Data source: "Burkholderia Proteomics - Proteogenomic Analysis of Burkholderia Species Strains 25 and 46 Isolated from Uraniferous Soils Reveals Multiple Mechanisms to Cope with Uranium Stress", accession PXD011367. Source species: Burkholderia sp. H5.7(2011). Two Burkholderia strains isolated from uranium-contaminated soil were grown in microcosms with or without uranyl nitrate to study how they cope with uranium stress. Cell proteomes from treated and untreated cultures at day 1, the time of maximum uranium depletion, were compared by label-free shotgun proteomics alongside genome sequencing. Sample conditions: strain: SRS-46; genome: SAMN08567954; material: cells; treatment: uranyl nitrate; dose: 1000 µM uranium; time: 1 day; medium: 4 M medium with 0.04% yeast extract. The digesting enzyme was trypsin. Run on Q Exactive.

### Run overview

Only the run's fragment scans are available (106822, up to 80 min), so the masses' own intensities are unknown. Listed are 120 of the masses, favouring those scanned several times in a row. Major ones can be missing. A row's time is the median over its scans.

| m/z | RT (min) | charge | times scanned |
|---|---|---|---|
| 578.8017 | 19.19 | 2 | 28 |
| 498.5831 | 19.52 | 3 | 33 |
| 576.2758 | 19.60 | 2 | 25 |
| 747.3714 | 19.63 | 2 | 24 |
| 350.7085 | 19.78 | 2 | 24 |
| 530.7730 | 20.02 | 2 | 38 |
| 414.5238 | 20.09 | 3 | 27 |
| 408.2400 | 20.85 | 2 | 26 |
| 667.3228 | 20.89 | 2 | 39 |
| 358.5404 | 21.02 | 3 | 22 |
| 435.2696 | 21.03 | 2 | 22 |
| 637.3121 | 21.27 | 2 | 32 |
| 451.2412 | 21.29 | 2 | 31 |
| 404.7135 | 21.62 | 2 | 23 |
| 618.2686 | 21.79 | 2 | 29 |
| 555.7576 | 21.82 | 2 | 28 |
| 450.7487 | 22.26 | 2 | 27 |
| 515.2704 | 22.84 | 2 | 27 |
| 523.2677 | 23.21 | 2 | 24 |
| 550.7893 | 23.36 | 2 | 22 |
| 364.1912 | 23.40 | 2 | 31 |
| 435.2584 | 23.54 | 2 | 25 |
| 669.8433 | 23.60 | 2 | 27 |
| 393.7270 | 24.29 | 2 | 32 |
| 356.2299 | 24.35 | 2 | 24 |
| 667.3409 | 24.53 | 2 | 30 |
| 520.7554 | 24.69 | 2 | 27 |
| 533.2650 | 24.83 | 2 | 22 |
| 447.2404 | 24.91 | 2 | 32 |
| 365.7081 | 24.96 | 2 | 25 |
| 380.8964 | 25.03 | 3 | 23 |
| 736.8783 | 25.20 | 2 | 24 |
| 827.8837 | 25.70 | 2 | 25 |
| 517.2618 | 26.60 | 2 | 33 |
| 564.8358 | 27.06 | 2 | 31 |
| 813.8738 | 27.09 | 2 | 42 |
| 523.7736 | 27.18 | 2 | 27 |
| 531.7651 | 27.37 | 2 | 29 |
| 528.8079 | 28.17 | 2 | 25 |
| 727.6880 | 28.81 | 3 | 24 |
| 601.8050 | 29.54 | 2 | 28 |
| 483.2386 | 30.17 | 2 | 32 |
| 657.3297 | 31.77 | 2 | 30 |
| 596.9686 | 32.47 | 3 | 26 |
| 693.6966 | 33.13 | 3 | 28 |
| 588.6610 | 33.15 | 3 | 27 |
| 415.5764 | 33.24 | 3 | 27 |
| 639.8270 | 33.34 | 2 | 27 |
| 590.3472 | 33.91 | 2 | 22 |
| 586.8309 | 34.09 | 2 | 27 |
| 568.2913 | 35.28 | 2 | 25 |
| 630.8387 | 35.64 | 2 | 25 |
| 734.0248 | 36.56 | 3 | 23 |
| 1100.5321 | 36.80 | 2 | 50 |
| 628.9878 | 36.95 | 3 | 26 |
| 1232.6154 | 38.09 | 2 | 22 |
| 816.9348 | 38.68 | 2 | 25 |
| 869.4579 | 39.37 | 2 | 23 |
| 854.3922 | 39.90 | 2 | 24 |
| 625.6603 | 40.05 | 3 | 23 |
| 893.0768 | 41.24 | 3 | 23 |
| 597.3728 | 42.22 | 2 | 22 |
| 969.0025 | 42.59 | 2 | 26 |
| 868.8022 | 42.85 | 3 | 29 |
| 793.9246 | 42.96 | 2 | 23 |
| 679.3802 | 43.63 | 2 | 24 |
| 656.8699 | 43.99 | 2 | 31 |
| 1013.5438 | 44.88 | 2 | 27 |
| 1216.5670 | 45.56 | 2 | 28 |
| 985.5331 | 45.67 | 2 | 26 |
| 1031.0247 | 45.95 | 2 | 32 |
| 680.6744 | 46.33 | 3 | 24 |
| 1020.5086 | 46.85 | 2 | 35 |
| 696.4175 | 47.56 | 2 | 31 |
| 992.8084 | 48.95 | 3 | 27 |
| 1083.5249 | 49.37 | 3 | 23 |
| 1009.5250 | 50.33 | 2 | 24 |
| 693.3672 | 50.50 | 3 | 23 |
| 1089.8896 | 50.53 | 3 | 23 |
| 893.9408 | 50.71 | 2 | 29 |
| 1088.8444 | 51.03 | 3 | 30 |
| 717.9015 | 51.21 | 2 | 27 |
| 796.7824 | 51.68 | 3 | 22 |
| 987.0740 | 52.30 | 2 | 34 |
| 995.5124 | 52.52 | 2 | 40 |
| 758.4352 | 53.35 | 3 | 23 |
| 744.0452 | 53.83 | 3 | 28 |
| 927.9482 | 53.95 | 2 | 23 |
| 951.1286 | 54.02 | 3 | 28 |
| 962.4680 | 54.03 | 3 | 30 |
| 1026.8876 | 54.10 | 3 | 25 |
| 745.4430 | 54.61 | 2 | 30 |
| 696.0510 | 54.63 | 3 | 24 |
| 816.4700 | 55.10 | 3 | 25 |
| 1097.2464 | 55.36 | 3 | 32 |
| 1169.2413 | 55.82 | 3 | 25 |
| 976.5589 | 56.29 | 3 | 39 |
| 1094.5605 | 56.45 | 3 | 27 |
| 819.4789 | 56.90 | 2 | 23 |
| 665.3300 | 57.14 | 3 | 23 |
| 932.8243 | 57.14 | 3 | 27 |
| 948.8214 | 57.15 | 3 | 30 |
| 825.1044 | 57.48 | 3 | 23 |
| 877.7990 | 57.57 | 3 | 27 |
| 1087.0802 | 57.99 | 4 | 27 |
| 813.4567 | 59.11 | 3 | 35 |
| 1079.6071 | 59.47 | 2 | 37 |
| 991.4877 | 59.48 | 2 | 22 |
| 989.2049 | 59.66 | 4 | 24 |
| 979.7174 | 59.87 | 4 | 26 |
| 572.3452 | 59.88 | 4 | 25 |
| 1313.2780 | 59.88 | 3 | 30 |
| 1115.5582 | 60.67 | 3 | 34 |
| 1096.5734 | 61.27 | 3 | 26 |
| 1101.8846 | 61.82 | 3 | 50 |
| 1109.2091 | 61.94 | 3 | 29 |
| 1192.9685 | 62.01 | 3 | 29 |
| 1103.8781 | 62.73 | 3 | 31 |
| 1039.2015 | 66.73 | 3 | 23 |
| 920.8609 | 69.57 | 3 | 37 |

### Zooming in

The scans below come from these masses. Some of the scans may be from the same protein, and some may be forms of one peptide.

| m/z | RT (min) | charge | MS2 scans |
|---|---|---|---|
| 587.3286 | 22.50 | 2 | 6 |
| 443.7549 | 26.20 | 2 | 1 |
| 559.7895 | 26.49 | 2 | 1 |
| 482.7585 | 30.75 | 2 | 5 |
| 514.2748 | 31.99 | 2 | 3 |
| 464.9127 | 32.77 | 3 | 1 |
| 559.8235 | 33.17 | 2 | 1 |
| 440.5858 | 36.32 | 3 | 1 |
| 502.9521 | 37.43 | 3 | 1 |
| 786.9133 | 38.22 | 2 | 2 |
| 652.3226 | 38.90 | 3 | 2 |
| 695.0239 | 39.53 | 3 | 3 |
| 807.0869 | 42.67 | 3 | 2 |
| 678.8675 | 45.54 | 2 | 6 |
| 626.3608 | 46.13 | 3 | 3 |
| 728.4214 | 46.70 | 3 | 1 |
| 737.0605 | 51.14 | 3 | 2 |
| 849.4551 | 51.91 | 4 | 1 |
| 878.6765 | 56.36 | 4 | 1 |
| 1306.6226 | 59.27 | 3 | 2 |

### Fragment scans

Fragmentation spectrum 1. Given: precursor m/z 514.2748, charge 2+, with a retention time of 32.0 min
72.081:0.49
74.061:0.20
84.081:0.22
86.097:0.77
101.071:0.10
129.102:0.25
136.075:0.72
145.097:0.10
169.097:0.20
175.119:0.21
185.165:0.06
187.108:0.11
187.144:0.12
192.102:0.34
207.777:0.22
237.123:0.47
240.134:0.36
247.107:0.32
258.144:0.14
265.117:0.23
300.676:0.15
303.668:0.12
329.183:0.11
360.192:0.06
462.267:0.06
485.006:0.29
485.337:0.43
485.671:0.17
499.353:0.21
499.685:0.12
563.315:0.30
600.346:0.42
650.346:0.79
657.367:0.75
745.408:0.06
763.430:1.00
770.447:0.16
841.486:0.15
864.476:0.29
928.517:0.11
Match: YTLSTSLSR
Confidence: 99%
Labelled peaks: 175.12 [y1], 462.27 [y4], 563.32 [y5], 650.35 [y6], 763.43 [y7], 864.48 [y8], 265.12 [b2], 247.11 [b2-H2O], 360.19 [b3-H2O], 237.12 [a2], 74.06 [immonium T], 86.10 [immonium L/I], 136.08 [immonium Y]
Likely also present: VSALGPGGLTR, 2+, precursor 514.30. Ions: 187.11 [b2], 258.14 [b3], 600.35 [y6], 657.37 [y7], 770.45 [y8], 841.49 [y9], 928.52 [y10]

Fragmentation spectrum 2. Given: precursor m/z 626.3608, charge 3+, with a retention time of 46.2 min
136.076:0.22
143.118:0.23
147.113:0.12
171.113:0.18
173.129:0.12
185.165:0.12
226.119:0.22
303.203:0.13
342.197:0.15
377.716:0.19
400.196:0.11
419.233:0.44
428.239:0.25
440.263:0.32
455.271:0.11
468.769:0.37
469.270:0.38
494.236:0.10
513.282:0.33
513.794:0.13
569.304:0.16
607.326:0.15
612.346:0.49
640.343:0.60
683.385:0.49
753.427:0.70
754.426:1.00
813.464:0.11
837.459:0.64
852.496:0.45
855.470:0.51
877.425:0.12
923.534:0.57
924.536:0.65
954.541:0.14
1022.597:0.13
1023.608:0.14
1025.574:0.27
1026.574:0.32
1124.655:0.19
Match: [Carbamidomethyl]-QAAIELATLLRDVRPGP
Confidence: 15%
Other candidates: LMPGVWNLRRTLPPAR (prob. 10%); none of these (prob. 75%)
Labelled peaks (best match): 640.34 [y6], 455.27 [y8++], 1022.60 [y9], 683.39 [b6], 754.43 [b7], 855.47 [b8], 837.46 [b8-H2O], 1023.61 [y9 isotope]

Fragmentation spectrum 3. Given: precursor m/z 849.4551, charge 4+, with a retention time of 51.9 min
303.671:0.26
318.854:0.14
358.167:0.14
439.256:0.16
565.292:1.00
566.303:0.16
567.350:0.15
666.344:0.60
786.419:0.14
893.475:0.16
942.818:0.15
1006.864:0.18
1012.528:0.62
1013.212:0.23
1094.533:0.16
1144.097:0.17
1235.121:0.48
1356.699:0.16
Match: GSVNPLIEKPALDLTATAHDIELTNLTPYSAK via the M+2 peak
Confidence: 50%
Other candidates: GSVN[Deamidated]PLIEKPALDLTATAHDIELTNLTPYSAK via the M+1 peak (prob. 5%); none of these (prob. 45%)
Labelled peaks (best match): 565.29 [y5], 666.34 [y6], 893.48 [y8], 1144.10 [y21++], 1356.70 [y25++], 1012.53 [y28+++], 358.17 [b4]

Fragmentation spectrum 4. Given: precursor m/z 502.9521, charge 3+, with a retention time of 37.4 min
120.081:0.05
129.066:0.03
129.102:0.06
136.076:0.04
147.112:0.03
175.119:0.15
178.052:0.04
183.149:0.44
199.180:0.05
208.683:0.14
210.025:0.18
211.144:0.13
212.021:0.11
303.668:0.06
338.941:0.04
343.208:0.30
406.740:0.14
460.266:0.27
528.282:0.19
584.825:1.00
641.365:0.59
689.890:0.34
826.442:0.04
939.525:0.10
Match: GAPIVNEIRVDAPR
Confidence: 90%
Labelled peaks: 175.12 [y1], 343.21 [y3], 584.83 [y10++], 641.37 [y11++], 689.89 [y12++], 460.27 [y12+++], 129.07 [b2], 183.15 [internal PI-CO], 211.14 [internal PI]

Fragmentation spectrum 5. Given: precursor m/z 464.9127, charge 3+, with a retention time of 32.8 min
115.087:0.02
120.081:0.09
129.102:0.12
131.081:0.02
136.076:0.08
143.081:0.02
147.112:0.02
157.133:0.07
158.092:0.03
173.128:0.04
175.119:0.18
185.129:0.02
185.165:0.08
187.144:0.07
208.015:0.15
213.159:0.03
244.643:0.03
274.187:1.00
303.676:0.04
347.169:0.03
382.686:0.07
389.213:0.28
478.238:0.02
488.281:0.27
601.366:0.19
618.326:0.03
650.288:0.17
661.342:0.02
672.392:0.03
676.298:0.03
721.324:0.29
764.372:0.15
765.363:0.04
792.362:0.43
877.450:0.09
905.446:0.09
Match: ASYRGDAALVDVR
Confidence: 99%
Labelled peaks: 175.12 [y1], 274.19 [y2], 389.21 [y3], 488.28 [y4], 244.64 [y4++], 601.37 [y5], 661.34 [y12++], 478.24 [b4], 650.29 [b6], 721.32 [b7], 792.36 [b8], 905.45 [b9], 158.09 [y1-NH3], 131.08 [a2], 764.37 [a8], 877.45 [a9], 115.09 [internal AA-CO], 143.08 [internal AA], 157.13 [internal AL-CO], 185.13 [internal AL], 185.17 [internal LV-CO], 213.16 [internal LV], 136.08 [immonium Y]

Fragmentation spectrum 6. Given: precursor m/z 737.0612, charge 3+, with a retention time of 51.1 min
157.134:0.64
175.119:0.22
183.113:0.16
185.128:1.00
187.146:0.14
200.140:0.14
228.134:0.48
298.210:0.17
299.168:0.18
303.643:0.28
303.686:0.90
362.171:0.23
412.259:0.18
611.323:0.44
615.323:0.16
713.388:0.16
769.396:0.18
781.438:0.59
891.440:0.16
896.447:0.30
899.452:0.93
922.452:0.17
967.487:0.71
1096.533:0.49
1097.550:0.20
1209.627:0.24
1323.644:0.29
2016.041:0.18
Match: IALNPYTLNLEADGIHLGER
Confidence: 99%
Labelled peaks: 175.12 [y1], 611.32 [y5], 781.44 [y7], 896.45 [y8], 967.49 [y9], 1096.53 [y10], 1209.63 [y11], 1323.64 [y12], 769.40 [y14++], 899.45 [y16++], 185.13 [b2], 298.21 [b3], 412.26 [b4], 157.13 [a2], 200.14 [internal LN-CO], 228.13 [internal LN], 299.17 [internal ALN], 362.17 [internal PYT]

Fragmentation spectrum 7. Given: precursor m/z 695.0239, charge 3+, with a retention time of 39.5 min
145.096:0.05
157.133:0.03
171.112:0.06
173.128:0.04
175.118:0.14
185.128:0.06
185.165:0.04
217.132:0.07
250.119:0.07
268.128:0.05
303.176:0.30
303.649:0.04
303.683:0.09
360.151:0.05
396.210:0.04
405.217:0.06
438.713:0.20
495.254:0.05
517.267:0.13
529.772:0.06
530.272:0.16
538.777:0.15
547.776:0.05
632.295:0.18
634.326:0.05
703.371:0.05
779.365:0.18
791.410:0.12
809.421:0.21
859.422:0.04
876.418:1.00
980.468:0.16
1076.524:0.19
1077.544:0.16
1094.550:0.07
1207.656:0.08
Match: KGLHSQASPTSLPFDVDGAR
Confidence: 90%
Labelled peaks: 175.12 [y1], 303.18 [y3], 517.27 [y5], 632.30 [y6], 779.37 [y7], 876.42 [y8], 438.71 [y8++], 495.25 [y9++], 1076.52 [y10], 538.78 [y10++], 809.42 [b8], 405.22 [b8++], 1094.55 [b11], 547.78 [b11++], 1207.66 [b12], 529.77 [y10-H2O++], 634.33 [b6-NH3], 791.41 [b8-H2O], 396.21 [b8-H2O++], 1077.54 [b11-NH3], 171.11 [internal GL], 360.15 [internal PFD]

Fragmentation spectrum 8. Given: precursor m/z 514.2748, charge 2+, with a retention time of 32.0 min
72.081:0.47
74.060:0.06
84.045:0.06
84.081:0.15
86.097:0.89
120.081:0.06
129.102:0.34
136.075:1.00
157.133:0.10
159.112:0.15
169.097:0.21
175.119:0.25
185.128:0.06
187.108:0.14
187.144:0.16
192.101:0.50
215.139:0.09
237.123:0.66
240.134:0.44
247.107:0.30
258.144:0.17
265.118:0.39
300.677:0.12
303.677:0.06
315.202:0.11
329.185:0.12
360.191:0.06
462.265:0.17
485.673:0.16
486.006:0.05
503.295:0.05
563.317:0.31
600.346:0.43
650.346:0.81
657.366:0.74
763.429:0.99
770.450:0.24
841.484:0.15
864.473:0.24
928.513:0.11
Same precursor as scan 1 and at about the same time. Recurring here: that scan's b2, y1, y4, y5, y6, y7 and y8.
Match: YTLSTSLSR
Confidence: 99%
Labelled peaks: 175.12 [y1], 462.27 [y4], 563.32 [y5], 650.35 [y6], 763.43 [y7], 864.47 [y8], 265.12 [b2], 247.11 [b2-H2O], 360.19 [b3-H2O], 237.12 [a2], 187.14 [internal TL-CO], 215.14 [internal TL], 74.06 [immonium T], 86.10 [immonium L/I], 136.08 [immonium Y]
Likely also present: VSALGPGGLTR, 2+, precursor 514.30. Ions: 187.11 [b2], 258.14 [b3], 503.30 [y5], 600.35 [y6], 657.37 [y7], 770.45 [y8], 841.48 [y9], 928.51 [y10]

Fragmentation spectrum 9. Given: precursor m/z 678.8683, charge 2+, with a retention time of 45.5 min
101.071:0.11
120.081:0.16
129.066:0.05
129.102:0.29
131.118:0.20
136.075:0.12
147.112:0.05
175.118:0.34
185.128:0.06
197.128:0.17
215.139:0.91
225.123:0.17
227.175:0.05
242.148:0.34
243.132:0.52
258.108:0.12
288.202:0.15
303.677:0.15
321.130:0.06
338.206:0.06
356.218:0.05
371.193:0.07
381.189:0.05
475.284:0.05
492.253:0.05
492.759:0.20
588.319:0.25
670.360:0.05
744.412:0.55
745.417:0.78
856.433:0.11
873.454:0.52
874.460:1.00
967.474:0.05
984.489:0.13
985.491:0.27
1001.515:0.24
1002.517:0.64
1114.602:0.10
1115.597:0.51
Match: EILQEGVNWLR
Confidence: 99%
Labelled peaks: 175.12 [y1], 288.20 [y2], 588.32 [y4], 744.41 [y6], 873.45 [y7], 1001.52 [y8], 1114.60 [y9], 243.13 [b2], 356.22 [b3], 856.43 [y7-NH3], 984.49 [y8-NH3], 492.25 [y8-H2O++], 225.12 [b2-H2O], 338.21 [b3-H2O], 215.14 [a2], 670.36 [parent-NH3++], 227.18 [internal IL], 242.15 [internal LQ], 258.11 [internal QE], 371.19 [internal LQE], 101.07 [immonium Q]

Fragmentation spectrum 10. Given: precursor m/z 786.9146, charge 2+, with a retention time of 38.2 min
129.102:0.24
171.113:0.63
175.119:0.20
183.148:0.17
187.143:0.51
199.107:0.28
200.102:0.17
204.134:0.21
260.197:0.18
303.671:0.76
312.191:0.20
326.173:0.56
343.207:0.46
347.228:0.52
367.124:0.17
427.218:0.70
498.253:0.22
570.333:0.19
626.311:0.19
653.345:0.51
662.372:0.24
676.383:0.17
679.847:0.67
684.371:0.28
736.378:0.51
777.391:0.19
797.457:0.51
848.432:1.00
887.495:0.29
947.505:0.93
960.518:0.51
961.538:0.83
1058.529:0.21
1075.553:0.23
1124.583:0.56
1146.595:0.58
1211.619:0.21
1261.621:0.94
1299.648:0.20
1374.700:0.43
Match: TPLDAQVADSEVSLK
Confidence: 99%
Labelled peaks: 260.20 [y2], 347.23 [y3], 662.37 [y6], 777.39 [y7], 848.43 [y8], 947.51 [y9], 1075.55 [y10], 1146.60 [y11], 1261.62 [y12], 1374.70 [y13], 736.38 [y14++], 199.11 [b2], 312.19 [b3], 427.22 [b4], 498.25 [b5], 626.31 [b6], 129.10 [y1-H2O], 1058.53 [y10-NH3], 171.11 [a2], 200.10 [internal AQ]
Likely also present: DGTSSYYINNLPAR, 2+, precursor 785.88. Ions: 175.12 [y1], 343.21 [y3], 570.33 [y5], 684.37 [y6], 797.46 [y7], 960.52 [y8]

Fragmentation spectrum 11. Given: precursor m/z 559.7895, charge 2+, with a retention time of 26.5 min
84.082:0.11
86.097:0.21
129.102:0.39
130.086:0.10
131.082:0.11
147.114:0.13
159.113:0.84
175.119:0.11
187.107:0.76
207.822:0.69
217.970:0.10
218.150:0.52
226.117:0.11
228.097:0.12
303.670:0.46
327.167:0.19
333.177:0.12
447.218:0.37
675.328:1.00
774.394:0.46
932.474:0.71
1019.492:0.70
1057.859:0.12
Match: VSGTVDLNDAK
Confidence: 99%
Labelled peaks: 147.11 [y1], 218.15 [y2], 333.18 [y3], 447.22 [y4], 675.33 [y6], 774.39 [y7], 932.47 [y9], 1019.49 [y10], 187.11 [b2], 129.10 [y1-H2O], 130.09 [y1-NH3], 226.12 [b3-H2O], 327.17 [b4-H2O], 159.11 [a2], 84.08 [immonium K-NH3], 86.10 [immonium L/I]

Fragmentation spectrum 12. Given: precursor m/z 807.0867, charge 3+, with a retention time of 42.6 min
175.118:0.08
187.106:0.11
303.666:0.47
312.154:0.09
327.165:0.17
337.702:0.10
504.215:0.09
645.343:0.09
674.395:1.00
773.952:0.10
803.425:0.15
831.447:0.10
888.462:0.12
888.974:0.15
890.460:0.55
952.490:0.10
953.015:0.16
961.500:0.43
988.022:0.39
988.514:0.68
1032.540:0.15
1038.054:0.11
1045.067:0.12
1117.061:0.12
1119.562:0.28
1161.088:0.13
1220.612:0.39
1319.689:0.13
Match: VSGTVDLNDAKVTSAASEPLFAAR
Confidence: 90%
Labelled peaks: 175.12 [y1], 674.40 [y6], 337.70 [y6++], 803.43 [y7], 890.46 [y8], 961.50 [y9], 1032.54 [y10], 1119.56 [y11], 1220.61 [y12], 1319.69 [y13], 988.51 [y19++], 1038.05 [y20++], 1117.06 [y22++], 187.11 [b2], 327.17 [b4-H2O]

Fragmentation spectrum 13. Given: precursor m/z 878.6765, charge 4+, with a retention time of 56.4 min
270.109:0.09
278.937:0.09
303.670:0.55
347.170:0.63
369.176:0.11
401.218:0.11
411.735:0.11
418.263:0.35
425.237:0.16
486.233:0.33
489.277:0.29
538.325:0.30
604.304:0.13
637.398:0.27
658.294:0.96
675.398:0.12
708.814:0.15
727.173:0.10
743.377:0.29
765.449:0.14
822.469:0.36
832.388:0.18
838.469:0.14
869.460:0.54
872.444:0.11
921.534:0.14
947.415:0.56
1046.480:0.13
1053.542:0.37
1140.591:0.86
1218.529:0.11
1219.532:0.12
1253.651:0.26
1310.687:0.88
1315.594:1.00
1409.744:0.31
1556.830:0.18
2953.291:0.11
Match: PVVDLVQAVTADNYFGSTFATPGDVDNNDNSLR
Confidence: 90%
Labelled peaks: 489.28 [y4], 604.30 [y5], 832.39 [y7], 947.42 [y8], 1046.48 [y9], 1218.53 [y11], 1315.59 [y12], 658.29 [y12++], 708.81 [y13++], 822.47 [b8], 921.53 [b9], 270.11 [internal PGD], 369.18 [internal PGDV], 1219.53 [y11 isotope]

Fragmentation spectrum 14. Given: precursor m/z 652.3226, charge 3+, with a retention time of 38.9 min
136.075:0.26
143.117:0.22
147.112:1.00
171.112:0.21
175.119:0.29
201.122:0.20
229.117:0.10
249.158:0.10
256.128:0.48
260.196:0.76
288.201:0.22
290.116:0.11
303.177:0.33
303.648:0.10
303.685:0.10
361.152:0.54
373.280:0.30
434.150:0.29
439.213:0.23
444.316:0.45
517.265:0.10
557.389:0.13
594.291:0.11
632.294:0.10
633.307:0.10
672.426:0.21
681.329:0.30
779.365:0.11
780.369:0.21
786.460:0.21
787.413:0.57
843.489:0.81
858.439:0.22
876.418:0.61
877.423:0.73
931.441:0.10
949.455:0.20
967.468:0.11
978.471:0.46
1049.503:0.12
Against scan 7, the neutral mass is about 128.10 Da lighter. Shared peaks include that scan's y1, y3, y5, y6, y7 and y8. Moved by the same mass: that scan's b8 to 681.33 (b7 here).
Match: GLHSQASPTSLPFDVDGAR
Confidence: 99%
Labelled peaks: 175.12 [y1], 303.18 [y3], 517.27 [y5], 632.29 [y6], 779.37 [y7], 876.42 [y8], 949.46 [y18++], 171.11 [b2], 594.29 [b6], 681.33 [b7], 143.12 [a2], 256.13 [internal ASP]

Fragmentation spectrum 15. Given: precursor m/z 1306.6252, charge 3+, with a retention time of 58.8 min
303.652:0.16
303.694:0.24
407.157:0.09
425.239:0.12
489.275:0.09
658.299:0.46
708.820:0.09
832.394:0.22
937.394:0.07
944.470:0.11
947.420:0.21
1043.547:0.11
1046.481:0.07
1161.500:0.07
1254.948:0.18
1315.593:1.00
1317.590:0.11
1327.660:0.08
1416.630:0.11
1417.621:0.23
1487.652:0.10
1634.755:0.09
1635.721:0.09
Relative to scan 13, the neutral mass is about 406.18 Da heavier. Recurring here: that scan's y4, y7, y8, y9, y12, y12++ and y13++.
Match: QYDPVVDLVQAVTADNYFGSTFATPGDVDNNDNSLR
Confidence: 90%
Labelled peaks: 489.28 [y4], 832.39 [y7], 947.42 [y8], 1046.48 [y9], 1161.50 [y10], 1315.59 [y12], 658.30 [y12++], 1416.63 [y13], 708.82 [y13++], 1487.65 [y14], 1634.76 [y15], 407.16 [b3]

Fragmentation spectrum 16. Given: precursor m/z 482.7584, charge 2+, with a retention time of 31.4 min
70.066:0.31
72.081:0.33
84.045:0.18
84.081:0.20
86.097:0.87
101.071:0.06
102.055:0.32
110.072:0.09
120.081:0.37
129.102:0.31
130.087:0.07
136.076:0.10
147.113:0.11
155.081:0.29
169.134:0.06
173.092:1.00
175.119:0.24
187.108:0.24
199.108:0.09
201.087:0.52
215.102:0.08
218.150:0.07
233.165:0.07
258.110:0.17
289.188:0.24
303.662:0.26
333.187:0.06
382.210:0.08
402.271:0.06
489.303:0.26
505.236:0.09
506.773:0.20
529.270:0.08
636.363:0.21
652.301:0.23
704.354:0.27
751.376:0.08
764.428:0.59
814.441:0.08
Match: AEGAFSIAAK
Confidence: 99%
Labelled peaks: 147.11 [y1], 218.15 [y2], 289.19 [y3], 402.27 [y4], 489.30 [y5], 764.43 [y8], 201.09 [b2], 258.11 [b3], 129.10 [y1-H2O], 130.09 [y1-NH3], 173.09 [a2], 84.05 [immonium E-H2O], 84.08 [immonium K-NH3], 86.10 [immonium L/I], 102.06 [immonium E], 120.08 [immonium F]
Likely also present: DVVFGDSAR, 2+, precursor 483.24. Ions: 175.12 [y1], 215.10 [b2], 333.19 [y3], 505.24 [y5], 652.30 [y6], 751.38 [y7]

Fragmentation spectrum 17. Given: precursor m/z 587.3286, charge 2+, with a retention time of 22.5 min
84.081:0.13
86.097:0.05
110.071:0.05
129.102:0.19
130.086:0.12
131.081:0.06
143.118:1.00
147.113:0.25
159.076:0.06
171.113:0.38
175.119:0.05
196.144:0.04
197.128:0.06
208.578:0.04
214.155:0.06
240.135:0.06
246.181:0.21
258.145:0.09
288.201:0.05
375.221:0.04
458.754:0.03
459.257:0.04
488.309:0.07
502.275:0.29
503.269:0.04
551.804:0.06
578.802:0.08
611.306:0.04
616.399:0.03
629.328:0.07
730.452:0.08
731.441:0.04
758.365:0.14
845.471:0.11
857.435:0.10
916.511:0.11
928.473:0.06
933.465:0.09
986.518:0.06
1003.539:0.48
Match: AVSADNKLEVK
Confidence: 99%
Labelled peaks: 147.11 [y1], 246.18 [y2], 375.22 [y3], 488.31 [y4], 616.40 [y5], 730.45 [y6], 845.47 [y7], 916.51 [y8], 458.75 [y8++], 1003.54 [y9], 502.28 [y9++], 551.80 [y10++], 171.11 [b2], 258.15 [b3], 928.47 [b9], 129.10 [y1-H2O], 130.09 [y1-NH3], 986.52 [y9-NH3], 240.14 [b3-H2O], 143.12 [a2], 131.08 [internal SA-CO], 159.08 [internal SA], 84.08 [immonium K-NH3], 86.10 [immonium L/I], 459.26 [y8++ isotope]

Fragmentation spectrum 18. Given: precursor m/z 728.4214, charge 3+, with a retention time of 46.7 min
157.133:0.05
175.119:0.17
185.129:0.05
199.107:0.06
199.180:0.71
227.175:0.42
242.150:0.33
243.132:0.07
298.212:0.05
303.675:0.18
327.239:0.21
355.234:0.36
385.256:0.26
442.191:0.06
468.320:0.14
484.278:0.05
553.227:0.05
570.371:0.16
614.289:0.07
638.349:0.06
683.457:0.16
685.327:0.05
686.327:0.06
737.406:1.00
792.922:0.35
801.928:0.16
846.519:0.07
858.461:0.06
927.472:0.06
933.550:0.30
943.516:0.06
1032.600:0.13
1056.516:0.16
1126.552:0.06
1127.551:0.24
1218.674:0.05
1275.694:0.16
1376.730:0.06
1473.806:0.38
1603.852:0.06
Match: IIAGLIEPTGGEVSYLGKPLR
Confidence: 99%
Labelled peaks: 175.12 [y1], 385.26 [y3], 570.37 [y5], 683.46 [y6], 846.52 [y7], 933.55 [y8], 1218.67 [y11], 1275.69 [y12], 638.35 [y12++], 1473.81 [y14], 737.41 [y14++], 801.93 [y15++], 858.46 [y16++], 943.52 [y18++], 227.18 [b2], 298.21 [b3], 355.23 [b4], 468.32 [b5], 792.92 [y15-H2O++], 199.18 [a2], 327.24 [a4], 157.13 [internal IA-CO], 185.13 [internal IA], 199.11 [internal PT], 242.15 [internal IAG], 243.13 [internal IE], 442.19 [internal PTGGE]

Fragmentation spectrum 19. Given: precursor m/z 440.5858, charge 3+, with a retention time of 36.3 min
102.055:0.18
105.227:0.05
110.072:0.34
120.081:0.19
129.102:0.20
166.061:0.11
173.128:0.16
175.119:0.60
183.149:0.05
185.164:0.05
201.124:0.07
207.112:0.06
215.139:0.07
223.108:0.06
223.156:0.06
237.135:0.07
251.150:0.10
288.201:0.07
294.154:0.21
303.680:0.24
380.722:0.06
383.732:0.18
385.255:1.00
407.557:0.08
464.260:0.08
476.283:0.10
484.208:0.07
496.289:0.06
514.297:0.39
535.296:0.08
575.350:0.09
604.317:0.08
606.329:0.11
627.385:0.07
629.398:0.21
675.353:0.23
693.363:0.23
Match: GVHVAAASLEPLR
Confidence: 99%
Labelled peaks: 175.12 [y1], 288.20 [y2], 385.26 [y3], 514.30 [y4], 627.39 [y5], 294.15 [b3], 464.26 [b5], 535.30 [b6], 606.33 [b7], 693.36 [b8], 496.29 [y4-H2O], 675.35 [b8-H2O], 129.10 [a2], 173.13 [internal SL-CO], 201.12 [internal SL], 237.14 [internal VH], 102.06 [immonium E], 110.07 [immonium H]

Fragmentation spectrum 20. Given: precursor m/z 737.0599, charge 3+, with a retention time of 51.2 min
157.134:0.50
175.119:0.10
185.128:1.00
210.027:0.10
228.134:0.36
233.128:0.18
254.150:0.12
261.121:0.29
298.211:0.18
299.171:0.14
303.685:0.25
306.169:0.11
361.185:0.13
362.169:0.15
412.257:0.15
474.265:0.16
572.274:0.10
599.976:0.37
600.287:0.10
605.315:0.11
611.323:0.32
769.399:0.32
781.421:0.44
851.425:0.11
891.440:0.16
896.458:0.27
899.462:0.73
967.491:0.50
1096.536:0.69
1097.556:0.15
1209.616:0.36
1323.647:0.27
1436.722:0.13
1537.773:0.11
Same precursor as scan 6 and at about the same time. The peaks in common include scan 6's y7, y8, y9, y10, y11, y12, y14++ and y16++.
Match: IALNPYTLNLEADGIHLGER
Confidence: 99%
Labelled peaks: 175.12 [y1], 361.19 [y3], 474.27 [y4], 611.32 [y5], 306.17 [y5++], 781.42 [y7], 896.46 [y8], 967.49 [y9], 1096.54 [y10], 1209.62 [y11], 605.32 [y11++], 1323.65 [y12], 1436.72 [y13], 1537.77 [y14], 769.40 [y14++], 899.46 [y16++], 185.13 [b2], 298.21 [b3], 412.26 [b4], 157.13 [a2], 228.13 [internal LN], 233.13 [internal PY-CO], 261.12 [internal PY], 299.17 [internal ALN], 362.17 [internal PYT]

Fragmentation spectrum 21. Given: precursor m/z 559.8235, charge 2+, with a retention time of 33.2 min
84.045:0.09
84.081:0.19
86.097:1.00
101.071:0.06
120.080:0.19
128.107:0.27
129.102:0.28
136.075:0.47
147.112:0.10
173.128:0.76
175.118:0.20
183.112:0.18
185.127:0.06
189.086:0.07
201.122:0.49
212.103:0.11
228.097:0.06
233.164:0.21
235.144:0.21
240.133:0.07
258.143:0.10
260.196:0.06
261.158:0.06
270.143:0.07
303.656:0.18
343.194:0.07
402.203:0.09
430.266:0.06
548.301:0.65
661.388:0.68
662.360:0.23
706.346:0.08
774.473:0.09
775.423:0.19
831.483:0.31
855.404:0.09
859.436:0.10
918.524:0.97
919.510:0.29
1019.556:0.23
Match: VTSGLLSSNLK
Confidence: 99%
Labelled peaks: 147.11 [y1], 260.20 [y2], 548.30 [y5], 661.39 [y6], 774.47 [y7], 831.48 [y8], 918.52 [y9], 1019.56 [y10], 201.12 [b2], 859.44 [b9], 129.10 [y1-H2O], 183.11 [b2-H2O], 270.14 [b3-H2O], 173.13 [a2], 189.09 [internal TS], 240.13 [internal SGL-H2O], 258.14 [internal SGL], 84.08 [immonium K-NH3], 86.10 [immonium L/I]

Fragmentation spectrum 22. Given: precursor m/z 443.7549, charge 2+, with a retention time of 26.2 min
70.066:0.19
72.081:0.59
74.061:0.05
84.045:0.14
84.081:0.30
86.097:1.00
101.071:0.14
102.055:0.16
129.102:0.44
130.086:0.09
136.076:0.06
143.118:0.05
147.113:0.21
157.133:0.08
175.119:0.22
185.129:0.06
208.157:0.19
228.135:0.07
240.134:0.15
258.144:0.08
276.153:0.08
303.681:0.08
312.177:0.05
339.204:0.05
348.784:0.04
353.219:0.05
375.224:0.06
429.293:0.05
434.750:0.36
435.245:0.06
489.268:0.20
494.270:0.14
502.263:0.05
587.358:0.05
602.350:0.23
Match: QGVLNVEK
Confidence: 95%
Labelled peaks: 147.11 [y1], 276.15 [y2], 375.22 [y3], 489.27 [y4], 602.35 [y5], 129.10 [y1-H2O], 130.09 [y1-NH3], 258.14 [y2-H2O], 494.27 [b5-H2O], 101.07 [a1], 434.75 [parent-H2O++], 228.14 [internal LN], 72.08 [immonium V], 84.05 [immonium E-H2O], 84.08 [immonium K-NH3], 86.10 [immonium L/I], 102.06 [immonium E]

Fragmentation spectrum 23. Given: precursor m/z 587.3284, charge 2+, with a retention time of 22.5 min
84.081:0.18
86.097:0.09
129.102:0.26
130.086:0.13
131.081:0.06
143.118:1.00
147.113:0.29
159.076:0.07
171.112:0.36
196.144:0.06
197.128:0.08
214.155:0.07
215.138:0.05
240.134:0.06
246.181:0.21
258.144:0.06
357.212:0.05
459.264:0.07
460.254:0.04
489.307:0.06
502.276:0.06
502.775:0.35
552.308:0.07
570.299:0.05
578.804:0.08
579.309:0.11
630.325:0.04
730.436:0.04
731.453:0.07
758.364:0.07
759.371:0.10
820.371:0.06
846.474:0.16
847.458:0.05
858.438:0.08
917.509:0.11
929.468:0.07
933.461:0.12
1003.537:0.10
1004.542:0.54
The same precursor as scan 17 and at about the same time. Shared peaks include that scan's b2, b3, y1, y2, y6, y9 and y9++.
Match: AVSADNKLEVK
Confidence: 99%
Labelled peaks: 147.11 [y1], 246.18 [y2], 730.44 [y6], 1003.54 [y9], 502.28 [y9++], 171.11 [b2], 258.14 [b3], 129.10 [y1-H2O], 130.09 [y1-NH3], 357.21 [y3-H2O], 240.13 [b3-H2O], 143.12 [a2], 131.08 [internal SA-CO], 159.08 [internal SA], 84.08 [immonium K-NH3], 86.10 [immonium L/I]

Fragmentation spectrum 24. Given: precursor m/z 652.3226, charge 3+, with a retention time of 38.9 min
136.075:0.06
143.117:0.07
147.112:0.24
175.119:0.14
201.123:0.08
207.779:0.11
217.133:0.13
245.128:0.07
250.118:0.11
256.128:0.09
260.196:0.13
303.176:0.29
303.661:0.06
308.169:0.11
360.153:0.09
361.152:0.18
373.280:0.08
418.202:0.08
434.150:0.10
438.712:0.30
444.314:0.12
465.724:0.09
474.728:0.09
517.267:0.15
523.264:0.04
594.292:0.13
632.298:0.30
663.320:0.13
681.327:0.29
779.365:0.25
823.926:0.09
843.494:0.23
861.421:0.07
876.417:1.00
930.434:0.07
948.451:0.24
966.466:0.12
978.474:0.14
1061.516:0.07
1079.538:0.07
Same precursor as scan 14 and at about the same time. The peaks in common include that scan's b6, b7, y1, y3, y5, y6, y7 and y8.
Match: GLHSQASPTSLPFDVDGAR
Confidence: 99%
Labelled peaks: 175.12 [y1], 303.18 [y3], 418.20 [y4], 517.27 [y5], 632.30 [y6], 779.37 [y7], 876.42 [y8], 438.71 [y8++], 308.17 [b3], 523.26 [b5], 594.29 [b6], 681.33 [b7], 966.47 [b10], 1079.54 [b11], 663.32 [b7-H2O], 861.42 [b9-H2O], 948.45 [b10-H2O], 474.73 [b10-H2O++], 1061.52 [b11-H2O], 143.12 [a2], 201.12 [internal SL], 217.13 [internal PF-CO], 245.13 [internal PF], 256.13 [internal ASP], 360.15 [internal PFD]

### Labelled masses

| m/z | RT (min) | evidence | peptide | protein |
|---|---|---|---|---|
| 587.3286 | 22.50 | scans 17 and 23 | AVSADNKLEVK | Organic hydroperoxide resistance protein (A0A124TG96) |
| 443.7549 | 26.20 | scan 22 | QGVLNVEK | AsmA family protein (A0AAU8V9A2) |
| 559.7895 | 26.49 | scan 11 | VSGTVDLNDAK | AsmA family protein (A0AAU8V9A2) |
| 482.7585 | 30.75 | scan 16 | AEGAFSIAAK | a variant or close relative of AsmA family protein (A0AAU8V9A2) |
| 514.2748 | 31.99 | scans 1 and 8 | YTLSTSLSR | a variant or close relative of AsmA family protein (A0AAU8V9A2) |
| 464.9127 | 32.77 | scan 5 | ASYRGDAALVDVR | AsmA family protein (A0AAU8V9A2) |
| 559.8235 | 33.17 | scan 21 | VTSGLLSSNLK | AsmA family protein (A0AAU8V9A2) |
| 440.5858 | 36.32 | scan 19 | GVHVAAASLEPLR | a variant or close relative of AsmA family protein (A0AAU8V9A2) |
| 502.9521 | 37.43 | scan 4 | GAPIVNEIRVDAPR | AsmA family protein (A0AAU8V9A2) |
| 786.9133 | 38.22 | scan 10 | TPLDAQVADSEVSLK | AsmA family protein (A0AAU8V9A2) |
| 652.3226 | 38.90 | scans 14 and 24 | GLHSQASPTSLPFDVDGAR | Uracil phosphoribosyltransferase (A0A125G919) |
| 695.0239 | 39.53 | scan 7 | KGLHSQASPTSLPFDVDGAR | Uracil phosphoribosyltransferase (A0A125G919) |
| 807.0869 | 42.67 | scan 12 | VSGTVDLNDAKVTSAASEPLFAAR | AsmA family protein (A0AAU8V9A2) |
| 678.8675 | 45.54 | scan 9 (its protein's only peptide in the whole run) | EILQEGVNWLR | Universal stress protein (A0A2S8IAN5) (rests on one peptide) |
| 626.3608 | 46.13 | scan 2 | [Carbamidomethyl]-QAAIELATLLRDVRPGP (only a guess) | IclR family transcriptional regulator (A0ABD6Q910), if the peptide is right |
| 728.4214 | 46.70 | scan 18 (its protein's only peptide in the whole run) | IIAGLIEPTGGEVSYLGKPLR | Nitrate ABC transporter ATP-binding protein (A0AB73G5F6) (rests on one peptide) |
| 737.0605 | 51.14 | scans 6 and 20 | IALNPYTLNLEADGIHLGER | AsmA family protein (A0AAU8V9A2) |
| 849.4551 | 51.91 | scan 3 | GSVNPLIEKPALDLTATAHDIELTNLTPYSAK via the M+2 peak (uncertain) | a variant or close relative of AsmA family protein (A0AAU8V9A2), if the peptide is right |
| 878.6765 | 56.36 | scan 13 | PVVDLVQAVTADNYFGSTFATPGDVDNNDNSLR | Porin (A0A0J5WLK4) |
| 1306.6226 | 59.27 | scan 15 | QYDPVVDLVQAVTADNYFGSTFATPGDVDNNDNSLR | Porin (A0A0J5WLK4) |

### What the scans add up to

- Scans 1, 4, 5, 6, 8, 10, 11, 12, 16, 19, 20, 21 and 22: 11 peptides of AsmA family protein (WK67_33950, A0AAU8V9A2, Burkholderia ubonensis) or of its close relatives. Scan 3 may belong here too.
- Scans 7, 14 and 24: 2 peptides of Uracil phosphoribosyltransferase (DF015_13050, A0A125G919, Burkholderia ubonensis). These scans cover residues 71-90 of its 171 residues.
- Scans 13 and 15: 2 peptides of Porin (VL15_30650, A0A0J5WLK4, Burkholderia cepacia). These scans cover residues 119-154 of its 385 residues.